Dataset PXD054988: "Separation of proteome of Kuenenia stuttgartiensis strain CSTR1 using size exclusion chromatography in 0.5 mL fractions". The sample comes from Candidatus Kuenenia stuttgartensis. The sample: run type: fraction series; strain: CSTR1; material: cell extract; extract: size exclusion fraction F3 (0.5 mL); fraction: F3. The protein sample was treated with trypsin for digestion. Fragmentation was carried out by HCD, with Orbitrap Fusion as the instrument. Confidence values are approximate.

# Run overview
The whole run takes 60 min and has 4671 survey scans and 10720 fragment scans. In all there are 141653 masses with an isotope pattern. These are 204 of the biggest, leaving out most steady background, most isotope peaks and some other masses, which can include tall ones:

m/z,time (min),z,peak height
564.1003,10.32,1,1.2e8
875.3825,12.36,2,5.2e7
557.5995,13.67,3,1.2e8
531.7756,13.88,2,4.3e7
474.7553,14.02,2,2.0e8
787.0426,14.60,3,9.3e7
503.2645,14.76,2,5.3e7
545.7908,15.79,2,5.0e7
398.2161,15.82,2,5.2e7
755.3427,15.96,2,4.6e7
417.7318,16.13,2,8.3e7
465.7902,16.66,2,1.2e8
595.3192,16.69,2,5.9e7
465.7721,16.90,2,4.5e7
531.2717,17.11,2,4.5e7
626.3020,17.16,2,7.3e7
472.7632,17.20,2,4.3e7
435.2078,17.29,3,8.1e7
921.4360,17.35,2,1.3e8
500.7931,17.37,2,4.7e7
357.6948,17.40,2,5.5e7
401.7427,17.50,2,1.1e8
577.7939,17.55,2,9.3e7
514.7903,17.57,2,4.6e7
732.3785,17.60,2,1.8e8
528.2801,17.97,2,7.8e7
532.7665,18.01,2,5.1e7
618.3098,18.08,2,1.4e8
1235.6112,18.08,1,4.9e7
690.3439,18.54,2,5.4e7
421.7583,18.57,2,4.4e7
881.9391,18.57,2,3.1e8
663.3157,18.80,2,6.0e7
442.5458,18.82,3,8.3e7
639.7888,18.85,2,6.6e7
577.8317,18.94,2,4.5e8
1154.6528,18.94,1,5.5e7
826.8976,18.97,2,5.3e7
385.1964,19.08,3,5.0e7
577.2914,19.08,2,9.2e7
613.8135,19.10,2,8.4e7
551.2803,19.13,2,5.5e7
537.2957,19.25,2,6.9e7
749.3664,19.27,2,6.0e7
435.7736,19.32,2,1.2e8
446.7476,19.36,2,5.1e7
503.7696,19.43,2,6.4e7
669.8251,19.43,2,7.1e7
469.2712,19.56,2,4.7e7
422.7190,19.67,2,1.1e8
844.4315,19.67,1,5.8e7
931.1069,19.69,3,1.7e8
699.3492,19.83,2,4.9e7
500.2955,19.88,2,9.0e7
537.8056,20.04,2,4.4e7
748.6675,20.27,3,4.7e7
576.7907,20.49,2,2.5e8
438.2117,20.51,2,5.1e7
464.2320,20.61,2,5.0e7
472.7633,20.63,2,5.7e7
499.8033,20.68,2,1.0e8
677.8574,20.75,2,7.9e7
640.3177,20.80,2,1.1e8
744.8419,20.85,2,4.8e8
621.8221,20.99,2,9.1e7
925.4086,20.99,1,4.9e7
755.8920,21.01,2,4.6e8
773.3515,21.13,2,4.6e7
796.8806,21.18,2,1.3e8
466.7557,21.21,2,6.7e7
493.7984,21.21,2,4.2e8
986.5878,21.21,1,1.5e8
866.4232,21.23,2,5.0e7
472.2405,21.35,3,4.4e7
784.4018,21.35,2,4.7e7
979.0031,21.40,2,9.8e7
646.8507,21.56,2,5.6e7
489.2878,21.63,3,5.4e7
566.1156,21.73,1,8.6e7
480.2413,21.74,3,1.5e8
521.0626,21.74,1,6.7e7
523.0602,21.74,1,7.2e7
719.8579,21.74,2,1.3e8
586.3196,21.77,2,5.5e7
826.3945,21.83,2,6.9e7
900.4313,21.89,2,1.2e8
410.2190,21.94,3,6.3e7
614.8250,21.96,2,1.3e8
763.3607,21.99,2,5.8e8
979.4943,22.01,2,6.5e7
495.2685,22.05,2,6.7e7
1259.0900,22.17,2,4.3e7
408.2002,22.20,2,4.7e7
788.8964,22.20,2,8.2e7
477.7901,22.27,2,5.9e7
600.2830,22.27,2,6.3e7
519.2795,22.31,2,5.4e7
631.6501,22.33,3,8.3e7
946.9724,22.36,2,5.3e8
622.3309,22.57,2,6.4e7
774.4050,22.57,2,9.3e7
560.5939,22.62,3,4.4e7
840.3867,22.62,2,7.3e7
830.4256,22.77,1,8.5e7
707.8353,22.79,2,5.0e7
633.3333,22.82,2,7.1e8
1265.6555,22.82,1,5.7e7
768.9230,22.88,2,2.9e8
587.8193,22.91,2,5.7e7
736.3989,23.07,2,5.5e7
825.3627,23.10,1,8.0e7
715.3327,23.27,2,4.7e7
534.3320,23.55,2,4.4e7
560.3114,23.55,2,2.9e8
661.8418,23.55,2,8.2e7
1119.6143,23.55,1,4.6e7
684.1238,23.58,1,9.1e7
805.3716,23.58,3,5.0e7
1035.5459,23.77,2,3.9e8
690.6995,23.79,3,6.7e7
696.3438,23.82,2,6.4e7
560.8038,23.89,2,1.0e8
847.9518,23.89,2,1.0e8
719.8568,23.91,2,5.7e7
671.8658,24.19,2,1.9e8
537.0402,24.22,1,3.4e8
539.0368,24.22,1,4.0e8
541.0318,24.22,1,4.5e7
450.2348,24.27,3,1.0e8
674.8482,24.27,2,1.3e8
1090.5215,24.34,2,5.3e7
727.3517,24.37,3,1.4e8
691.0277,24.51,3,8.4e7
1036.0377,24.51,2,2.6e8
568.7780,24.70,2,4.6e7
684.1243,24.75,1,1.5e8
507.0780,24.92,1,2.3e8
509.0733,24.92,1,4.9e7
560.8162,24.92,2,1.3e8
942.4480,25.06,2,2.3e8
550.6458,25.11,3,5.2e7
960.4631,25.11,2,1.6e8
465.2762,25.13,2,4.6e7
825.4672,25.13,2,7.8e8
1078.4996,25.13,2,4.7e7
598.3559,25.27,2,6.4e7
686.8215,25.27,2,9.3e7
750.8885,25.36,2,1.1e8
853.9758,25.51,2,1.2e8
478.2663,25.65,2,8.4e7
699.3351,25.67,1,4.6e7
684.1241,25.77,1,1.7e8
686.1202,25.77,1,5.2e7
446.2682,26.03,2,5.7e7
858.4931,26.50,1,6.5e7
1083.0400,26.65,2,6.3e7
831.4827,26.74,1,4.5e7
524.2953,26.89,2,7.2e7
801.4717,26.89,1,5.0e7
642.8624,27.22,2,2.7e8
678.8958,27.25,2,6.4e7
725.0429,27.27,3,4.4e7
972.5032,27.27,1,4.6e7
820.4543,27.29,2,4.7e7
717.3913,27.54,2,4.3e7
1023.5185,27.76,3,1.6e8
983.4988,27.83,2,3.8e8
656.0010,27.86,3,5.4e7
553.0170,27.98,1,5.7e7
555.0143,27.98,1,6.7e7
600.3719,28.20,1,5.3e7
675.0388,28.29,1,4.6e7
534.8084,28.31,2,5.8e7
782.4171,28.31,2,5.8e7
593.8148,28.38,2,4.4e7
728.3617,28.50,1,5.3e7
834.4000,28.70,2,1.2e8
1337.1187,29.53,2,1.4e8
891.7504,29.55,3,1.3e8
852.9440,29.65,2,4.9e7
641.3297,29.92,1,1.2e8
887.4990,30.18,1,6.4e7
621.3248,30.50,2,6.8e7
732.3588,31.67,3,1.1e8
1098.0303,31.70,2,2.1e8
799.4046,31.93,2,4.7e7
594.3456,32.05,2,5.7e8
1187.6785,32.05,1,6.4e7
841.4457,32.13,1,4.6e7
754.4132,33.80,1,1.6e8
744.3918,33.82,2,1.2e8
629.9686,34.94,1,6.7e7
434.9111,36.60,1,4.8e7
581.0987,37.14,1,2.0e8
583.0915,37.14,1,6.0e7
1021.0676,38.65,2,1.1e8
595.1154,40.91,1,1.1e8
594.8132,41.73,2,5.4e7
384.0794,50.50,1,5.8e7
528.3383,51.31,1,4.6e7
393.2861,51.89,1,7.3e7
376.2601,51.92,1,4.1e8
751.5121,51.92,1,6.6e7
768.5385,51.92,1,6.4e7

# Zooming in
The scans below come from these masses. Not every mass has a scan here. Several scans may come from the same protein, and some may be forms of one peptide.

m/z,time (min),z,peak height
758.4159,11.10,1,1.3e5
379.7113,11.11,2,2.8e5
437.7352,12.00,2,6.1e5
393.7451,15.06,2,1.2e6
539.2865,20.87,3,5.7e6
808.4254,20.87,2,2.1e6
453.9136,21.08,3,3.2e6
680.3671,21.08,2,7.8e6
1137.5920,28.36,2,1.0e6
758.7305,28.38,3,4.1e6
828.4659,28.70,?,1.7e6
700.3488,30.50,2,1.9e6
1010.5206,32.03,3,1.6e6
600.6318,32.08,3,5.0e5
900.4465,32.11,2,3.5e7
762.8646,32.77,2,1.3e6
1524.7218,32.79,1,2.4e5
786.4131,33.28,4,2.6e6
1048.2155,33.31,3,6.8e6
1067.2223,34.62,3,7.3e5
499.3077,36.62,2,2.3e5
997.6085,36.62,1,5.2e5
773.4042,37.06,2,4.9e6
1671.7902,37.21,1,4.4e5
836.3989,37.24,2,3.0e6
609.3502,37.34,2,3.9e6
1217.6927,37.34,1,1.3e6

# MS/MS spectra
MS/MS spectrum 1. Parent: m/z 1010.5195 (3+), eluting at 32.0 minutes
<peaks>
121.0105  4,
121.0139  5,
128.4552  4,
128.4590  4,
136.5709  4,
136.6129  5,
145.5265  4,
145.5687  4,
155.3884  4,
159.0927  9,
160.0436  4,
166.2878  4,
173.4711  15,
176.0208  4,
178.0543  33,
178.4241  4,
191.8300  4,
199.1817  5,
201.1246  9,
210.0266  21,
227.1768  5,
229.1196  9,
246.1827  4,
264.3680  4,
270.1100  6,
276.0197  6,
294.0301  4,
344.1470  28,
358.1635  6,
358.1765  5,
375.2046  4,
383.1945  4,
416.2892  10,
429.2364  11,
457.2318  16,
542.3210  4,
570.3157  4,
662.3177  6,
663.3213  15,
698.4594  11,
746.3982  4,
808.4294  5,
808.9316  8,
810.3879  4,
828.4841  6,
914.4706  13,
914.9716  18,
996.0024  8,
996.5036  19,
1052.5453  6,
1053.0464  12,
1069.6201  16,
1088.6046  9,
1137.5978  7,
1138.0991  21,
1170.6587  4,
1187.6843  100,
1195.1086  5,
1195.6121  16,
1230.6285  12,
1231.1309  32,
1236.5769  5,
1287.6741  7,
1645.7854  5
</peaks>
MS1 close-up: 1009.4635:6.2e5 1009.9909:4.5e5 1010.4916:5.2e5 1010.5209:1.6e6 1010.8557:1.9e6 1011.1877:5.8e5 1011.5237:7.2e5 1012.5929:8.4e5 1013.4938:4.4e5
Rank 1: VEDLIADGLLYPDAANRDPYPLSDGIVK 99%
Explained peaks:
ion	m/z
a2	201.1246
b2	229.1196
y2	246.1827
b3	344.1470
int. EDL	358.1635
int. PYP	358.1765
y4	416.2892
a4	429.2364
b4	457.2318
a5	542.3210
b5	570.3157
y15^2	808.4294
y15^2 13C	808.9316
y8	828.4841
y17^2	914.4706
y17^2 13C	914.9716
y18^2	996.0024
y18^2 13C	996.5036
y19^2	1052.5453
y19^2 13C	1053.0464
y10	1088.6046
y21^2	1137.5978
y22^2	1195.1086
y23^2	1230.6285
y23^2 13C	1231.1309

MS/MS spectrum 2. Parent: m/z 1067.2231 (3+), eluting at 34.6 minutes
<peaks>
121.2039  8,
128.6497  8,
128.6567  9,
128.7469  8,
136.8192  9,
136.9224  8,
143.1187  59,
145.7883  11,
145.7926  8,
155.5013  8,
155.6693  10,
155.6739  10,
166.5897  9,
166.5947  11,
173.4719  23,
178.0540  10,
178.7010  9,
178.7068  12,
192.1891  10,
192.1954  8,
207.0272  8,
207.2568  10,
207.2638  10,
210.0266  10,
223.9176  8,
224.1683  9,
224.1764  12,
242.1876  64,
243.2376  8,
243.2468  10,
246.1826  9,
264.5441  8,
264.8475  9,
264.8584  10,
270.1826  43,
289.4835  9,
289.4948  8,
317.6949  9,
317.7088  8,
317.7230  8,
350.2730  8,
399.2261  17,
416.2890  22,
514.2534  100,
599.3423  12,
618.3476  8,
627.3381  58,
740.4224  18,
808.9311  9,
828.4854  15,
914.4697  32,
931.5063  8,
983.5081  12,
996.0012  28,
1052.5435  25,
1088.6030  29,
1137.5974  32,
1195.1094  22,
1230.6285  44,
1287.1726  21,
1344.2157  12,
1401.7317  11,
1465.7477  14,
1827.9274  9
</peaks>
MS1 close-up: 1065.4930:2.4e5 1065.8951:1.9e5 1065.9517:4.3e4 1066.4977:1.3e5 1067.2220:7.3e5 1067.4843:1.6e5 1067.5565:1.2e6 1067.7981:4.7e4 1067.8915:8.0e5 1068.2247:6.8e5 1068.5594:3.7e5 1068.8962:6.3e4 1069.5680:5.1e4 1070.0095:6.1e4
Relative to scan 1, the neutral mass is about 170.11 Da heavier. Shared peaks include that scan's y8, y10, y17^2, y18^2, y19^2, y21^2, y22^2 and y23^2. Shifted by that mass: that scan's b2 to 399.2261 (b3 here), b3 to 514.2534 (b4 here), b4 to 627.3381 (b5 here), b5 to 740.4224 (b6 here).
Rank 1: [Carbamidomethyl]-IVEDLIADGLLYPDAANRDPYPLSDGIVK 70%
Explained peaks:
ion	m/z
a1	143.1187
a2	242.1876
y2	246.1826
b2	270.1826
b3	399.2261
y4	416.2890
b4	514.2534
a5	599.3423
y6	618.3476
b5	627.3381
b6	740.4224
y8	828.4854
y17^2	914.4697
b9	983.5081
y18^2	996.0012
y19^2	1052.5435
y10	1088.6030
y21^2	1137.5974
y22^2	1195.1094
y23^2	1230.6285
y24^2	1287.1726
y27^2	1465.7477
y17	1827.9274

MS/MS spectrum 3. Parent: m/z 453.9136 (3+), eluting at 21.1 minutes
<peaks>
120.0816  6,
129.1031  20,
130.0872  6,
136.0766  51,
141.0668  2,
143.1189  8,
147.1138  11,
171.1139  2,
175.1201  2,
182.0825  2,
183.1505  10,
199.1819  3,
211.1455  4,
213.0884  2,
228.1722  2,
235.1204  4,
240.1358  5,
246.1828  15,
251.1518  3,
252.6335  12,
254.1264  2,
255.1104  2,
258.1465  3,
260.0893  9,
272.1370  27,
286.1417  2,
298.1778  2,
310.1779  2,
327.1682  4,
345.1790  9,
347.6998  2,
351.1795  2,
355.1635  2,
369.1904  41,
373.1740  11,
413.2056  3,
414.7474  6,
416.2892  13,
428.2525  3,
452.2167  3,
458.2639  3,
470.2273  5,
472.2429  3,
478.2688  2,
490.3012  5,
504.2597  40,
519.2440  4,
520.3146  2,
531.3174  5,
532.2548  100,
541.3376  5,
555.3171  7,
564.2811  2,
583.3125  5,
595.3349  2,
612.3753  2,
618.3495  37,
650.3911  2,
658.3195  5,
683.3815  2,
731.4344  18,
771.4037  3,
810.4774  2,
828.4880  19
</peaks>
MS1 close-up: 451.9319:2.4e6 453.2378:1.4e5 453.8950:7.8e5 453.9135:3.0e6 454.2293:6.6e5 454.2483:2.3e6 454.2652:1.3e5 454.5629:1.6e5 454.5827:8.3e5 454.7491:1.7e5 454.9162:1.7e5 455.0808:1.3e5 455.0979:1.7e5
Compared with scan 1, the neutral mass is about 1669.82 Da lighter. Shared peaks include scan 1's y2, y4 and y8.
Rank 1: RDPYPLSDGIVK 99%
Explained peaks:
ion	m/z
y1-H2O	129.1031
y1-NH3	130.0872
immonium Y	136.0766
int. GI-CO	143.1189
y1	147.1138
int. GI	171.1139
int. PL-CO	183.1505
int. PL	211.1455
int. DP	213.0884
y2-H2O	228.1722
y2	246.1828
b2-H2O	254.1264
b2-NH3	255.1104
int. SDG	260.0893
b2	272.1370
int. DGI	286.1417
int. PLS	298.1778
b3-H2O	351.1795
b3	369.1904
int. LSDG	373.1740
int. PLSD	413.2056
y8^2	414.7474
y4	416.2892
int. PLSDG	470.2273
a4	504.2597
y5	531.3174
b4	532.2548
int. PLSDGI	583.3125
y6	618.3495
y7	731.4344
y8-H2O	810.4774
y8	828.4880

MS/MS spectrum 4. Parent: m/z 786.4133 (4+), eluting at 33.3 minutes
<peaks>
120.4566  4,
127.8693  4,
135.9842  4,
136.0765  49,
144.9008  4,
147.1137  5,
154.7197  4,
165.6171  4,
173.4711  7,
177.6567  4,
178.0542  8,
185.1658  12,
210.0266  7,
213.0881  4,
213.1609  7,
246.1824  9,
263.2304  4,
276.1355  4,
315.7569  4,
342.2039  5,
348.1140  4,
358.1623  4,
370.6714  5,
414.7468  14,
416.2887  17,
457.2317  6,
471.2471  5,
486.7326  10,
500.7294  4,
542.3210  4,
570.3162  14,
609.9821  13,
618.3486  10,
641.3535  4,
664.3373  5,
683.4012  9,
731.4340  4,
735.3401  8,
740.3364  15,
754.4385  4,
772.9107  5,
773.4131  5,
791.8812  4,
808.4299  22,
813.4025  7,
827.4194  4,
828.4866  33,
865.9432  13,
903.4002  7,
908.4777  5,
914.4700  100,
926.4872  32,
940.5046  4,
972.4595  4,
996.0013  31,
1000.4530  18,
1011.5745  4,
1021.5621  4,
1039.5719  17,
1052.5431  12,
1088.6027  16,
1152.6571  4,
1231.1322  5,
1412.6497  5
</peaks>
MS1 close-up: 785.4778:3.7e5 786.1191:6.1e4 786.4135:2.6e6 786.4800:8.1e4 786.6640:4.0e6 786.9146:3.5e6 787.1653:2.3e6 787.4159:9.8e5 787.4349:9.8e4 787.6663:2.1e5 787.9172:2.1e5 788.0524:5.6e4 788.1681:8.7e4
Relative to scan 1, the neutral mass is about 113.09 Da heavier. The peaks in common include that scan's y2, y4, y8, y10, y15^2, y17^2, y18^2 and y19^2. Shifted by that mass: that scan's b2 to 342.2039 (b3 here), b3 to 457.2317 (b4 here), b4 to 570.3162 (b5 here), b5 to 683.4012 (b6 here).
Rank 1: IVEDLIADGLLYPDAANRDPYPLSDGIVK 99%
Explained peaks:
ion	m/z
immonium Y	136.0765
y1	147.1137
a2	185.1658
int. PD	213.0881
b2	213.1609
y2	246.1824
b3	342.2039
int. EDL	358.1623
y8^2	414.7468
y4	416.2887
b4	457.2317
int. EDLI	471.2471
a5	542.3210
b5	570.3162
y17^3	609.9821
y6	618.3486
y18^3	664.3373
b6	683.4012
y7	731.4340
b7	754.4385
y14^2	772.9107
y14^2 13C	773.4131
y15^2	808.4299
y8	828.4866
y16^2	865.9432
b9-H2O	908.4777
y17^2	914.4700
b9	926.4872
y18^2	996.0013
a10	1011.5745
b10-H2O	1021.5621
b10	1039.5719
y19^2	1052.5431
y10	1088.6027
b11	1152.6571

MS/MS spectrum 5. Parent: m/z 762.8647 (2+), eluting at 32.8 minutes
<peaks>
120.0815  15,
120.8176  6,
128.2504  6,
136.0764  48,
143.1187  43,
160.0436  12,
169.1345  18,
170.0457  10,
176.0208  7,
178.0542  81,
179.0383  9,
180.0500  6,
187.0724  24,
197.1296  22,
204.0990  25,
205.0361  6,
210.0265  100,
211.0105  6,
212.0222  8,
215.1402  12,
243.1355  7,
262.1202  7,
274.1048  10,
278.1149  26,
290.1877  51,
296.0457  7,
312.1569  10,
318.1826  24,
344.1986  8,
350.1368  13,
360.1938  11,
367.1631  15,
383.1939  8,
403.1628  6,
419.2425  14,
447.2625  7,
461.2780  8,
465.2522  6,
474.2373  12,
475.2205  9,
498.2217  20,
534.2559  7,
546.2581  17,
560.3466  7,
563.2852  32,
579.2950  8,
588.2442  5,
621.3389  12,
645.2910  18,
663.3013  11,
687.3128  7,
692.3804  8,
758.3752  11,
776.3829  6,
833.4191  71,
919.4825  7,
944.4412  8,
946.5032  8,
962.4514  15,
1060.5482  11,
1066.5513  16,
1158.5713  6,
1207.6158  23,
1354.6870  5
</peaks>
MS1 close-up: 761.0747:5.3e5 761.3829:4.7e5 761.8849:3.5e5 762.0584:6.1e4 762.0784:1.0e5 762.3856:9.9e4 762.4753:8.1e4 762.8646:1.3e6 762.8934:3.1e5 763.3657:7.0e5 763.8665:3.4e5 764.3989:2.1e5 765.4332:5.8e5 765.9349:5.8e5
Rank 1: ELSADFLGEPVYNA 99%
Explained peaks:
ion	m/z
immonium F	120.0815
immonium Y	136.0764
y2-NH3	187.0724
y2	204.0990
a2	215.1402
b2	243.1355
int. SAD	274.1048
b3-H2O	312.1569
int. FLG	318.1826
y3-NH3	350.1368
int. PVY	360.1938
y3	367.1631
b4-H2O	383.1939
int. PVYN	474.2373
b5-H2O	498.2217
y5-NH3	546.2581
y5	563.2852
b6-H2O	645.2910
b6	663.3013
b7-H2O	758.3752
b7	776.3829
b9-H2O	944.4412
b9	962.4514
b11	1158.5713

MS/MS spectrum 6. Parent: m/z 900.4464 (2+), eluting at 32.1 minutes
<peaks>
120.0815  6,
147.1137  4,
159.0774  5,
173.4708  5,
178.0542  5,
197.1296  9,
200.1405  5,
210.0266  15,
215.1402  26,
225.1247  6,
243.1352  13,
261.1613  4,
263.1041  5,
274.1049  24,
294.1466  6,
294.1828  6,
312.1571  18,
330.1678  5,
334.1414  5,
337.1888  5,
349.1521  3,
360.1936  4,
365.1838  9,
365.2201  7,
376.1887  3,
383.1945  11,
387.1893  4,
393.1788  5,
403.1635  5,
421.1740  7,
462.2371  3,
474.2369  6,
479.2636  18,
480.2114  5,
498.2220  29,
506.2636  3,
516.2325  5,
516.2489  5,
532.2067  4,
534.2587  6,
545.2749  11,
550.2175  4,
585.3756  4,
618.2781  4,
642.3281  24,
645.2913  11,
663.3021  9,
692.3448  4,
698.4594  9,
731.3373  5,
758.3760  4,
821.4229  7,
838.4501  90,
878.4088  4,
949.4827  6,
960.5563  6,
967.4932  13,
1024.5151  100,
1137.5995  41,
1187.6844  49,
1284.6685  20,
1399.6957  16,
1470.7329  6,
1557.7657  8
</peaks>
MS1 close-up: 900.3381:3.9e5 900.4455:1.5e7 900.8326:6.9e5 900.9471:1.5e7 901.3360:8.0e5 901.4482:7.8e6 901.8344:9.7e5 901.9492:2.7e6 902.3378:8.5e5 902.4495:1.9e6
Against scan 5, this peptide measures about 275.16 Da heavier. The peaks in common include that scan's b2 and b6. Moved by the same mass: scan 5's y2 to 479.2636 (y4 here), y3 to 642.3281 (y5 here), y5 to 838.4501 (y7 here).
Rank 1: ELSADFLGEPVYNAFK 99%
Explained peaks:
ion	m/z
immonium F	120.0815
y1	147.1137
int. SA	159.0774
int. PV	197.1296
a2	215.1402
b2-H2O	225.1247
b2	243.1352
int. FL	261.1613
int. DF	263.1041
int. SAD	274.1049
y2	294.1828
b3-H2O	312.1571
b3	330.1678
int. ADF	334.1414
int. YNA	349.1521
int. PVY	360.1936
y3	365.2201
int. DFL	376.1887
b4-H2O	383.1945
int. LSAD	387.1893
int. SADF	421.1740
y4-NH3	462.2371
int. PVYN	474.2369
y4	479.2636
b5-H2O	498.2220
b5	516.2325
int. PVYNA	545.2749
y5	642.3281
b6-H2O	645.2913
b6	663.3021
int. PVYNAF	692.3448
b7-H2O	758.3760
y7-NH3	821.4229
y7	838.4501
y8-H2O	949.4827
y8	967.4932
y9	1024.5151
y10	1137.5995
y11	1284.6685
y12	1399.6957
y13	1470.7329
y14	1557.7657

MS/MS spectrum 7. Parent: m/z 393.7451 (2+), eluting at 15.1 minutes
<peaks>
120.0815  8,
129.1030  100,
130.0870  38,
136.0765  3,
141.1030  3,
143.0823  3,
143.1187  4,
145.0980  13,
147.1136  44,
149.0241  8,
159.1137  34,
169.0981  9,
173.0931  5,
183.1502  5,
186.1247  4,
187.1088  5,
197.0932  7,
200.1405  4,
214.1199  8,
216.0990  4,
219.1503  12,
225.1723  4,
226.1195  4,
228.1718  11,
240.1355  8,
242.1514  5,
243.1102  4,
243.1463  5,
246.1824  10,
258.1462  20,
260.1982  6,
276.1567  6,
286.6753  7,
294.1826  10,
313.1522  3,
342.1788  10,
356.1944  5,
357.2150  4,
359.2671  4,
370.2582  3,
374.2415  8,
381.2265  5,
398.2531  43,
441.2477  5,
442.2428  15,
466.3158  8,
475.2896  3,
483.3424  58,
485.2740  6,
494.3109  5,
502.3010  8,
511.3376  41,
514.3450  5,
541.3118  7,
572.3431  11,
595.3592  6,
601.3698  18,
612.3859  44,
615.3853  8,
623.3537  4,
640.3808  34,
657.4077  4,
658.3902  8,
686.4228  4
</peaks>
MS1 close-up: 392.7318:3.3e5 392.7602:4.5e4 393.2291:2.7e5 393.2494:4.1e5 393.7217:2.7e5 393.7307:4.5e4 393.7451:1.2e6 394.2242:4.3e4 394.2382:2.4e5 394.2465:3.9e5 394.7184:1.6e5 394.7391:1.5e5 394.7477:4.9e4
Rank 1: RLAGIEK 90%
Explained peaks:
ion	m/z
y1-H2O	129.1030
y1-NH3	130.0870
y1	147.1136
int. LAG	242.1514
y2-H2O	258.1462
y2	276.1567
a4	370.2582
b4-NH3	381.2265
b4	398.2531
a5	483.3424
b5-NH3	494.3109
b5	511.3376
a6	612.3859
b6-NH3	623.3537
b6	640.3808
Further peaks fit a co-eluting peptide: TALQNIK (2+, m/z 394.24): b2 173.0931, y2 260.1982, y3 374.2415, y4 502.3010, y5 615.3853, y6 686.4228

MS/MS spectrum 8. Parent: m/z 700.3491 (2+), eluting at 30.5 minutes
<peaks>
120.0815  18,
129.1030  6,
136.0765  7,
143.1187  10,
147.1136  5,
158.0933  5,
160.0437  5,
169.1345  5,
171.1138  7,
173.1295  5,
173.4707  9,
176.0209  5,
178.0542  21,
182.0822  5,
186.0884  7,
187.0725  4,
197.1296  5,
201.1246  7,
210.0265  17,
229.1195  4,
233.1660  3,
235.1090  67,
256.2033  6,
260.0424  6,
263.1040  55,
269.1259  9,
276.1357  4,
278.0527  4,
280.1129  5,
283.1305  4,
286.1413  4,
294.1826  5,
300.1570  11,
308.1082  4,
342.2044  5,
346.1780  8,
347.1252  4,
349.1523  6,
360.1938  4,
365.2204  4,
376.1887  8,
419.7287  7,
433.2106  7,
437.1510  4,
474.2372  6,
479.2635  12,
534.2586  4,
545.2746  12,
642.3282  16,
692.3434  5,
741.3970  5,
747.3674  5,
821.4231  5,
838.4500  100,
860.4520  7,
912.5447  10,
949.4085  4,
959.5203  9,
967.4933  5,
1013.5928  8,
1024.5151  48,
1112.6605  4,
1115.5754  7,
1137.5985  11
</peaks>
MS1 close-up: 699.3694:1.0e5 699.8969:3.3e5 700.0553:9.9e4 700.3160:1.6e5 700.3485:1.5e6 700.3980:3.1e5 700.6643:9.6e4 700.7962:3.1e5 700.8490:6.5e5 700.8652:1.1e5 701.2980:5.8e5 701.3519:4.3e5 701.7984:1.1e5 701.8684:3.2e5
Against scan 6, this peptide measures about 400.19 Da lighter. Recurring here: scan 6's y2, y3, y4, y5, y7, y8, y9 and y10. Moved by the same mass: that scan's b6 to 263.1040 (b2 here).
Rank 1: DFLGEPVYNAFK 99%
Explained peaks:
ion	m/z
immonium F	120.0815
y1-H2O	129.1030
immonium Y	136.0765
int. LG-CO	143.1187
y1	147.1136
int. NA-CO	158.0933
int. PV-CO	169.1345
int. LG	171.1138
int. NA	186.0884
int. GE	187.0725
int. PV	197.1296
a2	235.1090
b2	263.1040
y2	294.1826
int. LGE	300.1570
int. YNA	349.1523
int. PVY	360.1938
y3	365.2204
b3	376.1887
y7^2	419.7287
b4	433.2106
int. PVYN	474.2372
y4	479.2635
int. PVYNA	545.2746
y5	642.3282
int. PVYNAF	692.3434
y6	741.3970
y7-NH3	821.4231
y7	838.4500
y8	967.4933
y9	1024.5151
y10	1137.5985

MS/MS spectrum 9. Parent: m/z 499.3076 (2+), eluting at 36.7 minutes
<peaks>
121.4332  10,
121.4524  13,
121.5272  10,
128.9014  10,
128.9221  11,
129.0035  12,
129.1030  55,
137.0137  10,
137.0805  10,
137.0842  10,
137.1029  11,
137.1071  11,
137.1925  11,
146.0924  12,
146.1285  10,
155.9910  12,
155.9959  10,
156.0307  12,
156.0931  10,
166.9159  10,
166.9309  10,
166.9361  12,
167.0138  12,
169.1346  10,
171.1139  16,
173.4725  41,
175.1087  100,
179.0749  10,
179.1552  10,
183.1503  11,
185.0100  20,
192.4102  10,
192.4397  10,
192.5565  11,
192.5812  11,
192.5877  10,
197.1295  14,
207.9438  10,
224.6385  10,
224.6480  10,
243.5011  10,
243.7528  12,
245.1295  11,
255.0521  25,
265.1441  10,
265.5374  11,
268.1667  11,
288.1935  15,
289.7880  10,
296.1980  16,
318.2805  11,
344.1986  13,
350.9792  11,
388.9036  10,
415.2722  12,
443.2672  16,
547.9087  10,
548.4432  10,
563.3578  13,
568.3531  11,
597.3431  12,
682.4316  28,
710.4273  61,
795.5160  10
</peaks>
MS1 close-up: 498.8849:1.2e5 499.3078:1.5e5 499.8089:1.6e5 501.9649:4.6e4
Rank 1: FPVVGPILGV 99%
Explained peaks:
ion	m/z
y2	175.1087
b2	245.1295
int. GPI	268.1667
y3	288.1935
int. PVV	296.1980
b3	344.1986
a4	415.2722
b4	443.2672
int. PVVGPI	563.3578
b6	597.3431
a7	682.4316
b7	710.4273

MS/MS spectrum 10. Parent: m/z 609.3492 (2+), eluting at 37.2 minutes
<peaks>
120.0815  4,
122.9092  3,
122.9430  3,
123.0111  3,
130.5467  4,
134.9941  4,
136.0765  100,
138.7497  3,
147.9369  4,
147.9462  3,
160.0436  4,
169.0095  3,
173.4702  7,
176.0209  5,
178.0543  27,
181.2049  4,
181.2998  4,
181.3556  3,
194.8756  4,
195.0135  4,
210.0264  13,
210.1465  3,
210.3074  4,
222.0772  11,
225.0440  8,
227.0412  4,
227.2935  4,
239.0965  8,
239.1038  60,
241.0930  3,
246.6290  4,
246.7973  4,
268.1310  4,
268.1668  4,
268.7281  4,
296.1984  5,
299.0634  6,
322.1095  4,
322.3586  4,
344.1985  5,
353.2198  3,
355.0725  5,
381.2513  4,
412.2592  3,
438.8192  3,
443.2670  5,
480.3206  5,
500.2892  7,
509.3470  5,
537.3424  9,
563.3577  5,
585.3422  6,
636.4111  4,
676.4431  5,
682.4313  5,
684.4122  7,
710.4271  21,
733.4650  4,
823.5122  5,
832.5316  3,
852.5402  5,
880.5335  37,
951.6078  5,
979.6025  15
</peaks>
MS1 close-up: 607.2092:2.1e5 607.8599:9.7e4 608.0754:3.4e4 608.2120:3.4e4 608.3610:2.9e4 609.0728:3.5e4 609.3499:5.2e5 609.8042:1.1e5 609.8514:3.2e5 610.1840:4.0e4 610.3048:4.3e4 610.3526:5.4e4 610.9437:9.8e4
Compared with scan 9, this peptide measures about 220.08 Da heavier. The peaks in common include that scan's b3, b4 and b7.
Rank 1: FPVVGPILGVYG 99%
Explained peaks:
ion	m/z
immonium F	120.0815
immonium Y	136.0765
y2	239.1038
int. GPI	268.1668
int. PVV	296.1984
b3	344.1985
int. PVVG	353.2198
int. GPIL	381.2513
b4	443.2670
int. PILGV	480.3206
b5	500.2892
int. PVVGPI	563.3577
a7	682.4313
b7	710.4271
b8	823.5122
a9	852.5402
b9	880.5335
a10	951.6078
b10	979.6025

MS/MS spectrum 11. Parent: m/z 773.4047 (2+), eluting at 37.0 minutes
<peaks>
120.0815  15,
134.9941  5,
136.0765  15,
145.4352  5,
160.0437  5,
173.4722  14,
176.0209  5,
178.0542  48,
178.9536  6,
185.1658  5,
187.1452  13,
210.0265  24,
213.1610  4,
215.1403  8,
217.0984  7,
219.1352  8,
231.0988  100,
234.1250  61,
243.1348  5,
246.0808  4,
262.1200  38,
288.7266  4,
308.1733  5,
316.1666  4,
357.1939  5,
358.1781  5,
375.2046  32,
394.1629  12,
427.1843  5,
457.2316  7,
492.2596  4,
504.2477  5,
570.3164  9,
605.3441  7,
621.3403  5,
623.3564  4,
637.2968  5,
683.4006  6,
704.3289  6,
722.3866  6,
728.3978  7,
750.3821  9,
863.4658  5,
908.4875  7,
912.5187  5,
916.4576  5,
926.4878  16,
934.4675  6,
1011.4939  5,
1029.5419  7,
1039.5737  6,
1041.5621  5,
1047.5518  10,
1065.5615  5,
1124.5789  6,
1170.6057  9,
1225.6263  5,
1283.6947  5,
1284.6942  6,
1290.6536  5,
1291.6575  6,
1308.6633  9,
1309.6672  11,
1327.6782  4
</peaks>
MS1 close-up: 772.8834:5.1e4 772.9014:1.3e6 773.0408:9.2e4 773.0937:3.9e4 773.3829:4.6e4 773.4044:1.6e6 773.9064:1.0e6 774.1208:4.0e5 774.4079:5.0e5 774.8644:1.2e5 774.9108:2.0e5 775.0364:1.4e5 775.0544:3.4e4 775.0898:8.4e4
Against scan 4, the neutral mass is about 1596.83 Da lighter. The peaks in common include scan 4's b2, b4, b5, b6, b9 and b10.
Rank 1: IVEDLIADGLLYPD 99%
Explained peaks:
ion	m/z
immonium Y	136.0765
a2	185.1658
b2	213.1610
y2	231.0988
y3	394.1629
b4	457.2316
b5	570.3164
b6	683.4006
b9	926.4878
b10	1039.5737

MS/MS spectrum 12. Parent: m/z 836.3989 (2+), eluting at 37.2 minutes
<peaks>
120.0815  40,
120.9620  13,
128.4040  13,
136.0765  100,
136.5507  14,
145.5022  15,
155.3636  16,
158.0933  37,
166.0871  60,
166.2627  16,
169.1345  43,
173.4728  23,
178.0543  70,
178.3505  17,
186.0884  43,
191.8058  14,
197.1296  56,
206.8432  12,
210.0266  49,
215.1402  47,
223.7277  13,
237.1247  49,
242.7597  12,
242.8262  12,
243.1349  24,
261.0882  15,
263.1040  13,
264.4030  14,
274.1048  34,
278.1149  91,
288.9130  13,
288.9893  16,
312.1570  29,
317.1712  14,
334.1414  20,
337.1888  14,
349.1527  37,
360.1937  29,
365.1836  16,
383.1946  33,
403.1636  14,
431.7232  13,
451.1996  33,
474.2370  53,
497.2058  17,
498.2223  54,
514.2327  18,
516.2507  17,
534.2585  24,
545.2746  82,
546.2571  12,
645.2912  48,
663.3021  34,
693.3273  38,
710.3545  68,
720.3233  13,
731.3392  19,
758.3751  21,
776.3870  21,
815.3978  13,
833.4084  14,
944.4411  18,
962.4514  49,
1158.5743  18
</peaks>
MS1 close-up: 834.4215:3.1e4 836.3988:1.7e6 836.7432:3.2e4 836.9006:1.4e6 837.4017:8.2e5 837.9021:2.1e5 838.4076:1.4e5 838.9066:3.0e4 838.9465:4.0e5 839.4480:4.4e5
Against scan 6, this peptide measures about 128.10 Da lighter. The peaks in common include that scan's b2 and b6. Moved by the same mass: scan 6's y2 to 166.0871 (y1 here), y3 to 237.1247 (y2 here), y5 to 514.2327 (y4 here), y7 to 710.3545 (y6 here).
Rank 1: ELSADFLGEPVYNAF 99%
Explained peaks:
ion	m/z
immonium F	120.0815
immonium Y	136.0765
int. NA-CO	158.0933
y1	166.0871
int. PV-CO	169.1345
int. NA	186.0884
int. PV	197.1296
a2	215.1402
y2	237.1247
b2	243.1349
int. DF	263.1040
int. SAD	274.1048
int. YN	278.1149
b3-H2O	312.1570
y3-NH3	334.1414
int. YNA	349.1527
int. PVY	360.1937
b4-H2O	383.1946
int. PVYN	474.2370
y4-NH3	497.2058
b5-H2O	498.2223
y4	514.2327
int. PVYNA	545.2746
b6-H2O	645.2912
b6	663.3021
y6-NH3	693.3273
y6	710.3545
b7-H2O	758.3751
b7	776.3870
b8-H2O	815.3978
b8	833.4084
b9-H2O	944.4411
b9	962.4514
b11	1158.5743

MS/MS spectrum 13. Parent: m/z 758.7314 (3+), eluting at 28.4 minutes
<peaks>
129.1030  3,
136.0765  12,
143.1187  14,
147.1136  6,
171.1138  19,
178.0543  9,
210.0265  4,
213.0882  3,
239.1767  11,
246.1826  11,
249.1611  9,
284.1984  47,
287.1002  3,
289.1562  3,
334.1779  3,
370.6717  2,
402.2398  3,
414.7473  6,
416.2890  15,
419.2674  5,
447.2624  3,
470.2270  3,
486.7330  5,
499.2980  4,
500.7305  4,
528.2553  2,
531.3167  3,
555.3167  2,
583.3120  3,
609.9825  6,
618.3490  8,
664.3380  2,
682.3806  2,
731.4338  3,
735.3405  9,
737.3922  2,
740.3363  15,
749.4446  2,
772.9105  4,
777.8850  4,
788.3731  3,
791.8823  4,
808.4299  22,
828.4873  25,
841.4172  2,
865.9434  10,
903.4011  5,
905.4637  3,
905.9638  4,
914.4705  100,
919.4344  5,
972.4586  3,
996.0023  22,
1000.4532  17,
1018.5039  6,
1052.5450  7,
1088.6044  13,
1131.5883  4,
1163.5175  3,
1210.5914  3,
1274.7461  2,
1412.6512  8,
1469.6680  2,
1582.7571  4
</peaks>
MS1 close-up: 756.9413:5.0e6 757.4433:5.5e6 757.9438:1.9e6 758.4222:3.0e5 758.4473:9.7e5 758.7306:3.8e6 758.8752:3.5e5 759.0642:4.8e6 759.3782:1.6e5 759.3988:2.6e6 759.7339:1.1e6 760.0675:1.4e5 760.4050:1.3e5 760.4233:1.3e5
Relative to scan 1, the neutral mass is about 755.36 Da lighter. Shared peaks include that scan's y2, y4, y8, y10, y15^2, y17^2, y18^2 and y19^2.
Rank 1: GLLYPDAANRDPYPLSDGIVK 99%
Explained peaks:
ion	m/z
y1-H2O	129.1030
immonium Y	136.0765
a2	143.1187
y1	147.1136
b2	171.1138
int. PD	213.0882
y2	246.1826
b3	284.1984
y8^2	414.7473
y4	416.2890
a4	419.2674
b4	447.2624
int. PLSDG	470.2270
y5	531.3167
int. PLSDGI	583.3120
y6	618.3490
y18^3	664.3380
y7	731.4338
y13^2	737.3922
y14^2	772.9105
y15^2	808.4299
y8	828.4873
y16^2	865.9434
y17-H2O^2	905.4637
y17-NH3^2	905.9638
y17^2	914.4705
y18^2	996.0023
y19^2	1052.5450
y10	1088.6044

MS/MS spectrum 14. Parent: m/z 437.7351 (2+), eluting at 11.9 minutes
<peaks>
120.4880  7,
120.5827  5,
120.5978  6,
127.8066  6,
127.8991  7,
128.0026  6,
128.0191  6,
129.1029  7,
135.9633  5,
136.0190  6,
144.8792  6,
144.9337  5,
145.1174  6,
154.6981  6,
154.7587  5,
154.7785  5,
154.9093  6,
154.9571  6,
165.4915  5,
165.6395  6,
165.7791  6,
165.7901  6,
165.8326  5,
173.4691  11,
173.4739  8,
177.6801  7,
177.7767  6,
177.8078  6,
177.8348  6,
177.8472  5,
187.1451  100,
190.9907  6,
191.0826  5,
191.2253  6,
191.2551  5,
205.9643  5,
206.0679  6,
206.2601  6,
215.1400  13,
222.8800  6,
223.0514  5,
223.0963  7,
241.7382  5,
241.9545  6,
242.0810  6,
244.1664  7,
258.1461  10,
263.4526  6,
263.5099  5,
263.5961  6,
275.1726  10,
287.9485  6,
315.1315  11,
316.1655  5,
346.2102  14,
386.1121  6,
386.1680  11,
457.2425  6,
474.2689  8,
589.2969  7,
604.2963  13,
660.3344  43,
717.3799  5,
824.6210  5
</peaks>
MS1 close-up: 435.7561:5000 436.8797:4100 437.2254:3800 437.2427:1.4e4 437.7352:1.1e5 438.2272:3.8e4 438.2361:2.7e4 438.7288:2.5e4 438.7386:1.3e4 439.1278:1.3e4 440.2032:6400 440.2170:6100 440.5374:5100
Rank 1: TLADQAQK 99%
Explained peaks:
ion	m/z
y1-H2O	129.1029
a2	187.1451
b2	215.1400
y2-NH3	258.1461
y2	275.1726
int. ADQ	315.1315
y3	346.2102
int. ADQA	386.1680
y4-NH3	457.2425
y4	474.2689
y5	589.2969
y6	660.3344

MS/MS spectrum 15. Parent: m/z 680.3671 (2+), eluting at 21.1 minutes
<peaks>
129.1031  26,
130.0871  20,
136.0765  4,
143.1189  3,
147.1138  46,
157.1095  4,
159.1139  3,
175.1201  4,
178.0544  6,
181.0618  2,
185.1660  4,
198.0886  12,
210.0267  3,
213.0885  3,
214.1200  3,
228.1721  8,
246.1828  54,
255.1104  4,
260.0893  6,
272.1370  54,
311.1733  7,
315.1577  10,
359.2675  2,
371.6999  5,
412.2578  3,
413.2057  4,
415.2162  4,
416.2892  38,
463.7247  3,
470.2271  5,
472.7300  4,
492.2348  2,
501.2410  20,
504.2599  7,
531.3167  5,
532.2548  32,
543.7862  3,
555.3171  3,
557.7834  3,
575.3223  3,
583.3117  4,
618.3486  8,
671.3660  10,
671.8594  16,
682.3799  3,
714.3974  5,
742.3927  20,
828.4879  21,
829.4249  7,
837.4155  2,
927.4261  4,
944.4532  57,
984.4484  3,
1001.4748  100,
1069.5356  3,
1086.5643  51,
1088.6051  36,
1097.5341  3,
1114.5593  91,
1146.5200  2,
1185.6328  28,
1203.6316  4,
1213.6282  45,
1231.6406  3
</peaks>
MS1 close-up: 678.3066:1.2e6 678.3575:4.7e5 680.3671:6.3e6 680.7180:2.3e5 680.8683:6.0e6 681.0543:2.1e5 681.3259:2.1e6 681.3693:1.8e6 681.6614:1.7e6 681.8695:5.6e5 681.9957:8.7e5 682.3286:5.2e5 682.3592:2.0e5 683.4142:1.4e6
The same neutral mass as scan 3, in a different charge state and at about the same time. The peaks in common include that scan's b2, b4, y1, y2, y4, y5, y6 and y8.
Rank 1: RDPYPLSDGIVK 99%
Explained peaks:
ion	m/z
y1-H2O	129.1031
y1-NH3	130.0871
immonium Y	136.0765
y1	147.1138
int. DP	213.0885
y2-H2O	228.1721
y2	246.1828
b2-NH3	255.1104
int. SDG	260.0893
b2	272.1370
y3	359.2675
b6^2	371.6999
int. PLSD	413.2057
b7^2	415.2162
y4	416.2892
b8-H2O^2	463.7247
int. PLSDG	470.2271
b8^2	472.7300
b9-H2O^2	492.2348
b9^2	501.2410
a4	504.2599
y5	531.3167
b4	532.2548
b10^2	557.7834
int. PLSDGI	583.3117
y6	618.3486
parent-H2O^2	671.3660
parent-NH3^2	671.8594
a6	714.3974
b6	742.3927
y8	828.4879
b7	829.4249
b8-NH3	927.4261
b8	944.4532
b9-NH3	984.4484
b9	1001.4748
a10	1086.5643
y10	1088.6051
b10-NH3	1097.5341
b10	1114.5593
y11-H2O	1185.6328
y11	1203.6316
b11	1213.6282

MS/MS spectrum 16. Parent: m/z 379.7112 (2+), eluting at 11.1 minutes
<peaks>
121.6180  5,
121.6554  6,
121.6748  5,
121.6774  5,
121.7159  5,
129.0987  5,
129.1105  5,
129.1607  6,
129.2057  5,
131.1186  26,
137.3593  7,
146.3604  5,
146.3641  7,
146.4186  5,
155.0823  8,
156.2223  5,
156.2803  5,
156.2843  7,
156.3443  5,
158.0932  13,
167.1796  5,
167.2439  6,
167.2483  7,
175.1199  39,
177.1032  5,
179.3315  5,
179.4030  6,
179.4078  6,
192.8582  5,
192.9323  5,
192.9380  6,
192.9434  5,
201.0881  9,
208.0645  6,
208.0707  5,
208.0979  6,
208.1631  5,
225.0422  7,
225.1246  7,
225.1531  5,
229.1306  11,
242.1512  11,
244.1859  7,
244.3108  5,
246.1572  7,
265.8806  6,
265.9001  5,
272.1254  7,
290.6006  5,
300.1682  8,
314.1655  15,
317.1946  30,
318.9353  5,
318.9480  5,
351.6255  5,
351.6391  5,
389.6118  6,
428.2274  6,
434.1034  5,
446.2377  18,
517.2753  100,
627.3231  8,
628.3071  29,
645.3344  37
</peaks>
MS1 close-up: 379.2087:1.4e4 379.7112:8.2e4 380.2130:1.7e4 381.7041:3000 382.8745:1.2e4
Rank 1: IQAEAAR 99%
Explained peaks:
ion	m/z
y1-NH3	158.0932
y1	175.1199
int. AE	201.0881
b2-NH3	225.1246
y2-NH3	229.1306
b2	242.1512
y2	246.1572
int. AEA	272.1254
y3-NH3	300.1682
y6-H2O^2	314.1655
y3	317.1946
y4-H2O	428.2274
y4	446.2377
y5	517.2753
y6-H2O	627.3231
y6-NH3	628.3071
y6	645.3344

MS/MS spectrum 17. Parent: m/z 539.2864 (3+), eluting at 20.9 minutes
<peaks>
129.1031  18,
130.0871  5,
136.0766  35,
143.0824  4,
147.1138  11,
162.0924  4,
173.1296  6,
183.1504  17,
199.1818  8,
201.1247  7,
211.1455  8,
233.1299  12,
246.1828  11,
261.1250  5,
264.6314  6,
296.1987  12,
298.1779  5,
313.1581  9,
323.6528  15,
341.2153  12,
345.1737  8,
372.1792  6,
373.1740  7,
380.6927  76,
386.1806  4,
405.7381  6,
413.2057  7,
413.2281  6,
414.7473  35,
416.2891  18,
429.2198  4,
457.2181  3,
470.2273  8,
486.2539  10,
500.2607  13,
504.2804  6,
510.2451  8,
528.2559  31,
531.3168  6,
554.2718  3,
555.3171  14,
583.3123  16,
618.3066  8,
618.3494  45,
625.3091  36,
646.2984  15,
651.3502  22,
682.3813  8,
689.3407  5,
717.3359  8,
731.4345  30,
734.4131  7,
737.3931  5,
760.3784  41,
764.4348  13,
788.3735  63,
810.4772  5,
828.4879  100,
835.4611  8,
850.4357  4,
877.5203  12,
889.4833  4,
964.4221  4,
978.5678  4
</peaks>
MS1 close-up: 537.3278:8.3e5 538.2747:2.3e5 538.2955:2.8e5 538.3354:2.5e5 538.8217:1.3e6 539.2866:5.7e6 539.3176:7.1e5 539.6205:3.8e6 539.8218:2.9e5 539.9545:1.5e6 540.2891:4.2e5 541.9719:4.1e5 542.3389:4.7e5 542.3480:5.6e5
Relative to scan 15, this peptide measures about 256.12 Da heavier. Shared peaks include scan 15's y1, y2, y4, y5, y6 and y8. Moved by the same mass: scan 15's b2 to 528.2559 (b5 here), b4 to 788.3735 (b7 here).
Rank 1: AANRDPYPLSDGIVK 99%
Explained peaks:
ion	m/z
y1-H2O	129.1031
y1-NH3	130.0871
immonium Y	136.0766
b2	143.0824
y1	147.1138
int. LS-CO	173.1296
int. PL-CO	183.1504
int. LS	201.1247
int. PL	211.1455
int. PY-CO	233.1299
y2	246.1828
int. PY	261.1250
b5^2	264.6314
int. PLS	298.1779
b6^2	313.1581
int. LSDG	373.1740
b7-NH3^2	386.1806
y8-H2O^2	405.7381
int. PLSD	413.2057
b4	413.2281
y8^2	414.7473
y4	416.2891
int. ANRD	457.2181
int. PLSDG	470.2273
a5	500.2607
b5-H2O	510.2451
b5	528.2559
y5	531.3168
int. PLSDGI	583.3123
y6	618.3494
b6	625.3091
y7	731.4345
y13^2	737.3931
a7	760.3784
b7	788.3735
y8-H2O	810.4772
y8	828.4879

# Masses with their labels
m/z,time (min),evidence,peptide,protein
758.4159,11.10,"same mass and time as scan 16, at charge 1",IQAEAAR,Putative hydroxylamine oxidoreductase hao (A0A2C9CG41)
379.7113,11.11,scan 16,IQAEAAR,Putative hydroxylamine oxidoreductase hao (A0A2C9CG41)
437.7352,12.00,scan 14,TLADQAQK,Putative hydroxylamine oxidoreductase hao (A0A2C9CG41)
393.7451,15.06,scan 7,RLAGIEK,Putative hydroxylamine oxidoreductase hao (A0A2C9CG41)
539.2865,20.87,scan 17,AANRDPYPLSDGIVK,Putative hydroxylamine oxidoreductase hao (A0A2C9CG41)
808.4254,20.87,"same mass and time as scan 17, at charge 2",AANRDPYPLSDGIVK,Putative hydroxylamine oxidoreductase hao (A0A2C9CG41)
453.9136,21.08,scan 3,RDPYPLSDGIVK,Putative hydroxylamine oxidoreductase hao (A0A2C9CG41)
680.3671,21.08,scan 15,RDPYPLSDGIVK,Putative hydroxylamine oxidoreductase hao (A0A2C9CG41)
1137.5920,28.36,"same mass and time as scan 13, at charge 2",GLLYPDAANRDPYPLSDGIVK,Putative hydroxylamine oxidoreductase hao (A0A2C9CG41)
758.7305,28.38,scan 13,GLLYPDAANRDPYPLSDGIVK,Putative hydroxylamine oxidoreductase hao (A0A2C9CG41)
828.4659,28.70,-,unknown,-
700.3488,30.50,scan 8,DFLGEPVYNAFK,Putative hydroxylamine oxidoreductase hao (A0A2C9CG41)
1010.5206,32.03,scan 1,VEDLIADGLLYPDAANRDPYPLSDGIVK,Putative hydroxylamine oxidoreductase hao (A0A2C9CG41)
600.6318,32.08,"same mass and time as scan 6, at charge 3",ELSADFLGEPVYNAFK,Putative hydroxylamine oxidoreductase hao (A0A2C9CG41)
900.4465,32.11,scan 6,ELSADFLGEPVYNAFK,Putative hydroxylamine oxidoreductase hao (A0A2C9CG41)
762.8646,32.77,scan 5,ELSADFLGEPVYNA,Putative hydroxylamine oxidoreductase hao (A0A2C9CG41)
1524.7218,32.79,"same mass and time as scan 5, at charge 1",ELSADFLGEPVYNA,Putative hydroxylamine oxidoreductase hao (A0A2C9CG41)
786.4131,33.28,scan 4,IVEDLIADGLLYPDAANRDPYPLSDGIVK,Putative hydroxylamine oxidoreductase hao (A0A2C9CG41)
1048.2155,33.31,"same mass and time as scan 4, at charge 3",IVEDLIADGLLYPDAANRDPYPLSDGIVK,Putative hydroxylamine oxidoreductase hao (A0A2C9CG41)
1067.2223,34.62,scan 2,[Carbamidomethyl]-IVEDLIADGLLYPDAANRDPYPLSDGIVK (uncertain),"Putative hydroxylamine oxidoreductase hao (A0A2C9CG41), if the peptide is right"
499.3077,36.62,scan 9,FPVVGPILGV,Putative hydroxylamine oxidoreductase hao (A0A2C9CG41)
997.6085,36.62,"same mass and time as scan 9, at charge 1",FPVVGPILGV,Putative hydroxylamine oxidoreductase hao (A0A2C9CG41)
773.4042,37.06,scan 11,IVEDLIADGLLYPD,Putative hydroxylamine oxidoreductase hao (A0A2C9CG41)
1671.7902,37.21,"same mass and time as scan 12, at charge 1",ELSADFLGEPVYNAF,Putative hydroxylamine oxidoreductase hao (A0A2C9CG41)
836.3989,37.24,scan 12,ELSADFLGEPVYNAF,Putative hydroxylamine oxidoreductase hao (A0A2C9CG41)
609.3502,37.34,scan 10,FPVVGPILGVYG,Putative hydroxylamine oxidoreductase hao (A0A2C9CG41)
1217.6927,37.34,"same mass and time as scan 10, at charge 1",FPVVGPILGVYG,Putative hydroxylamine oxidoreductase hao (A0A2C9CG41)

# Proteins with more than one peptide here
- Scans 1, 3, 4, 5, 6, 7, 8, 9, 10, 11, 12, 13, 14, 15, 16 and 17: 15 peptides of Putative hydroxylamine oxidoreductase hao (hao_2, A0A2C9CG41, Kuenenia stuttgartiensis). These scans cover residues 403-455, 461-472, 526-532 and 535-541 of its 545 residues. Scan 2 may belong here too.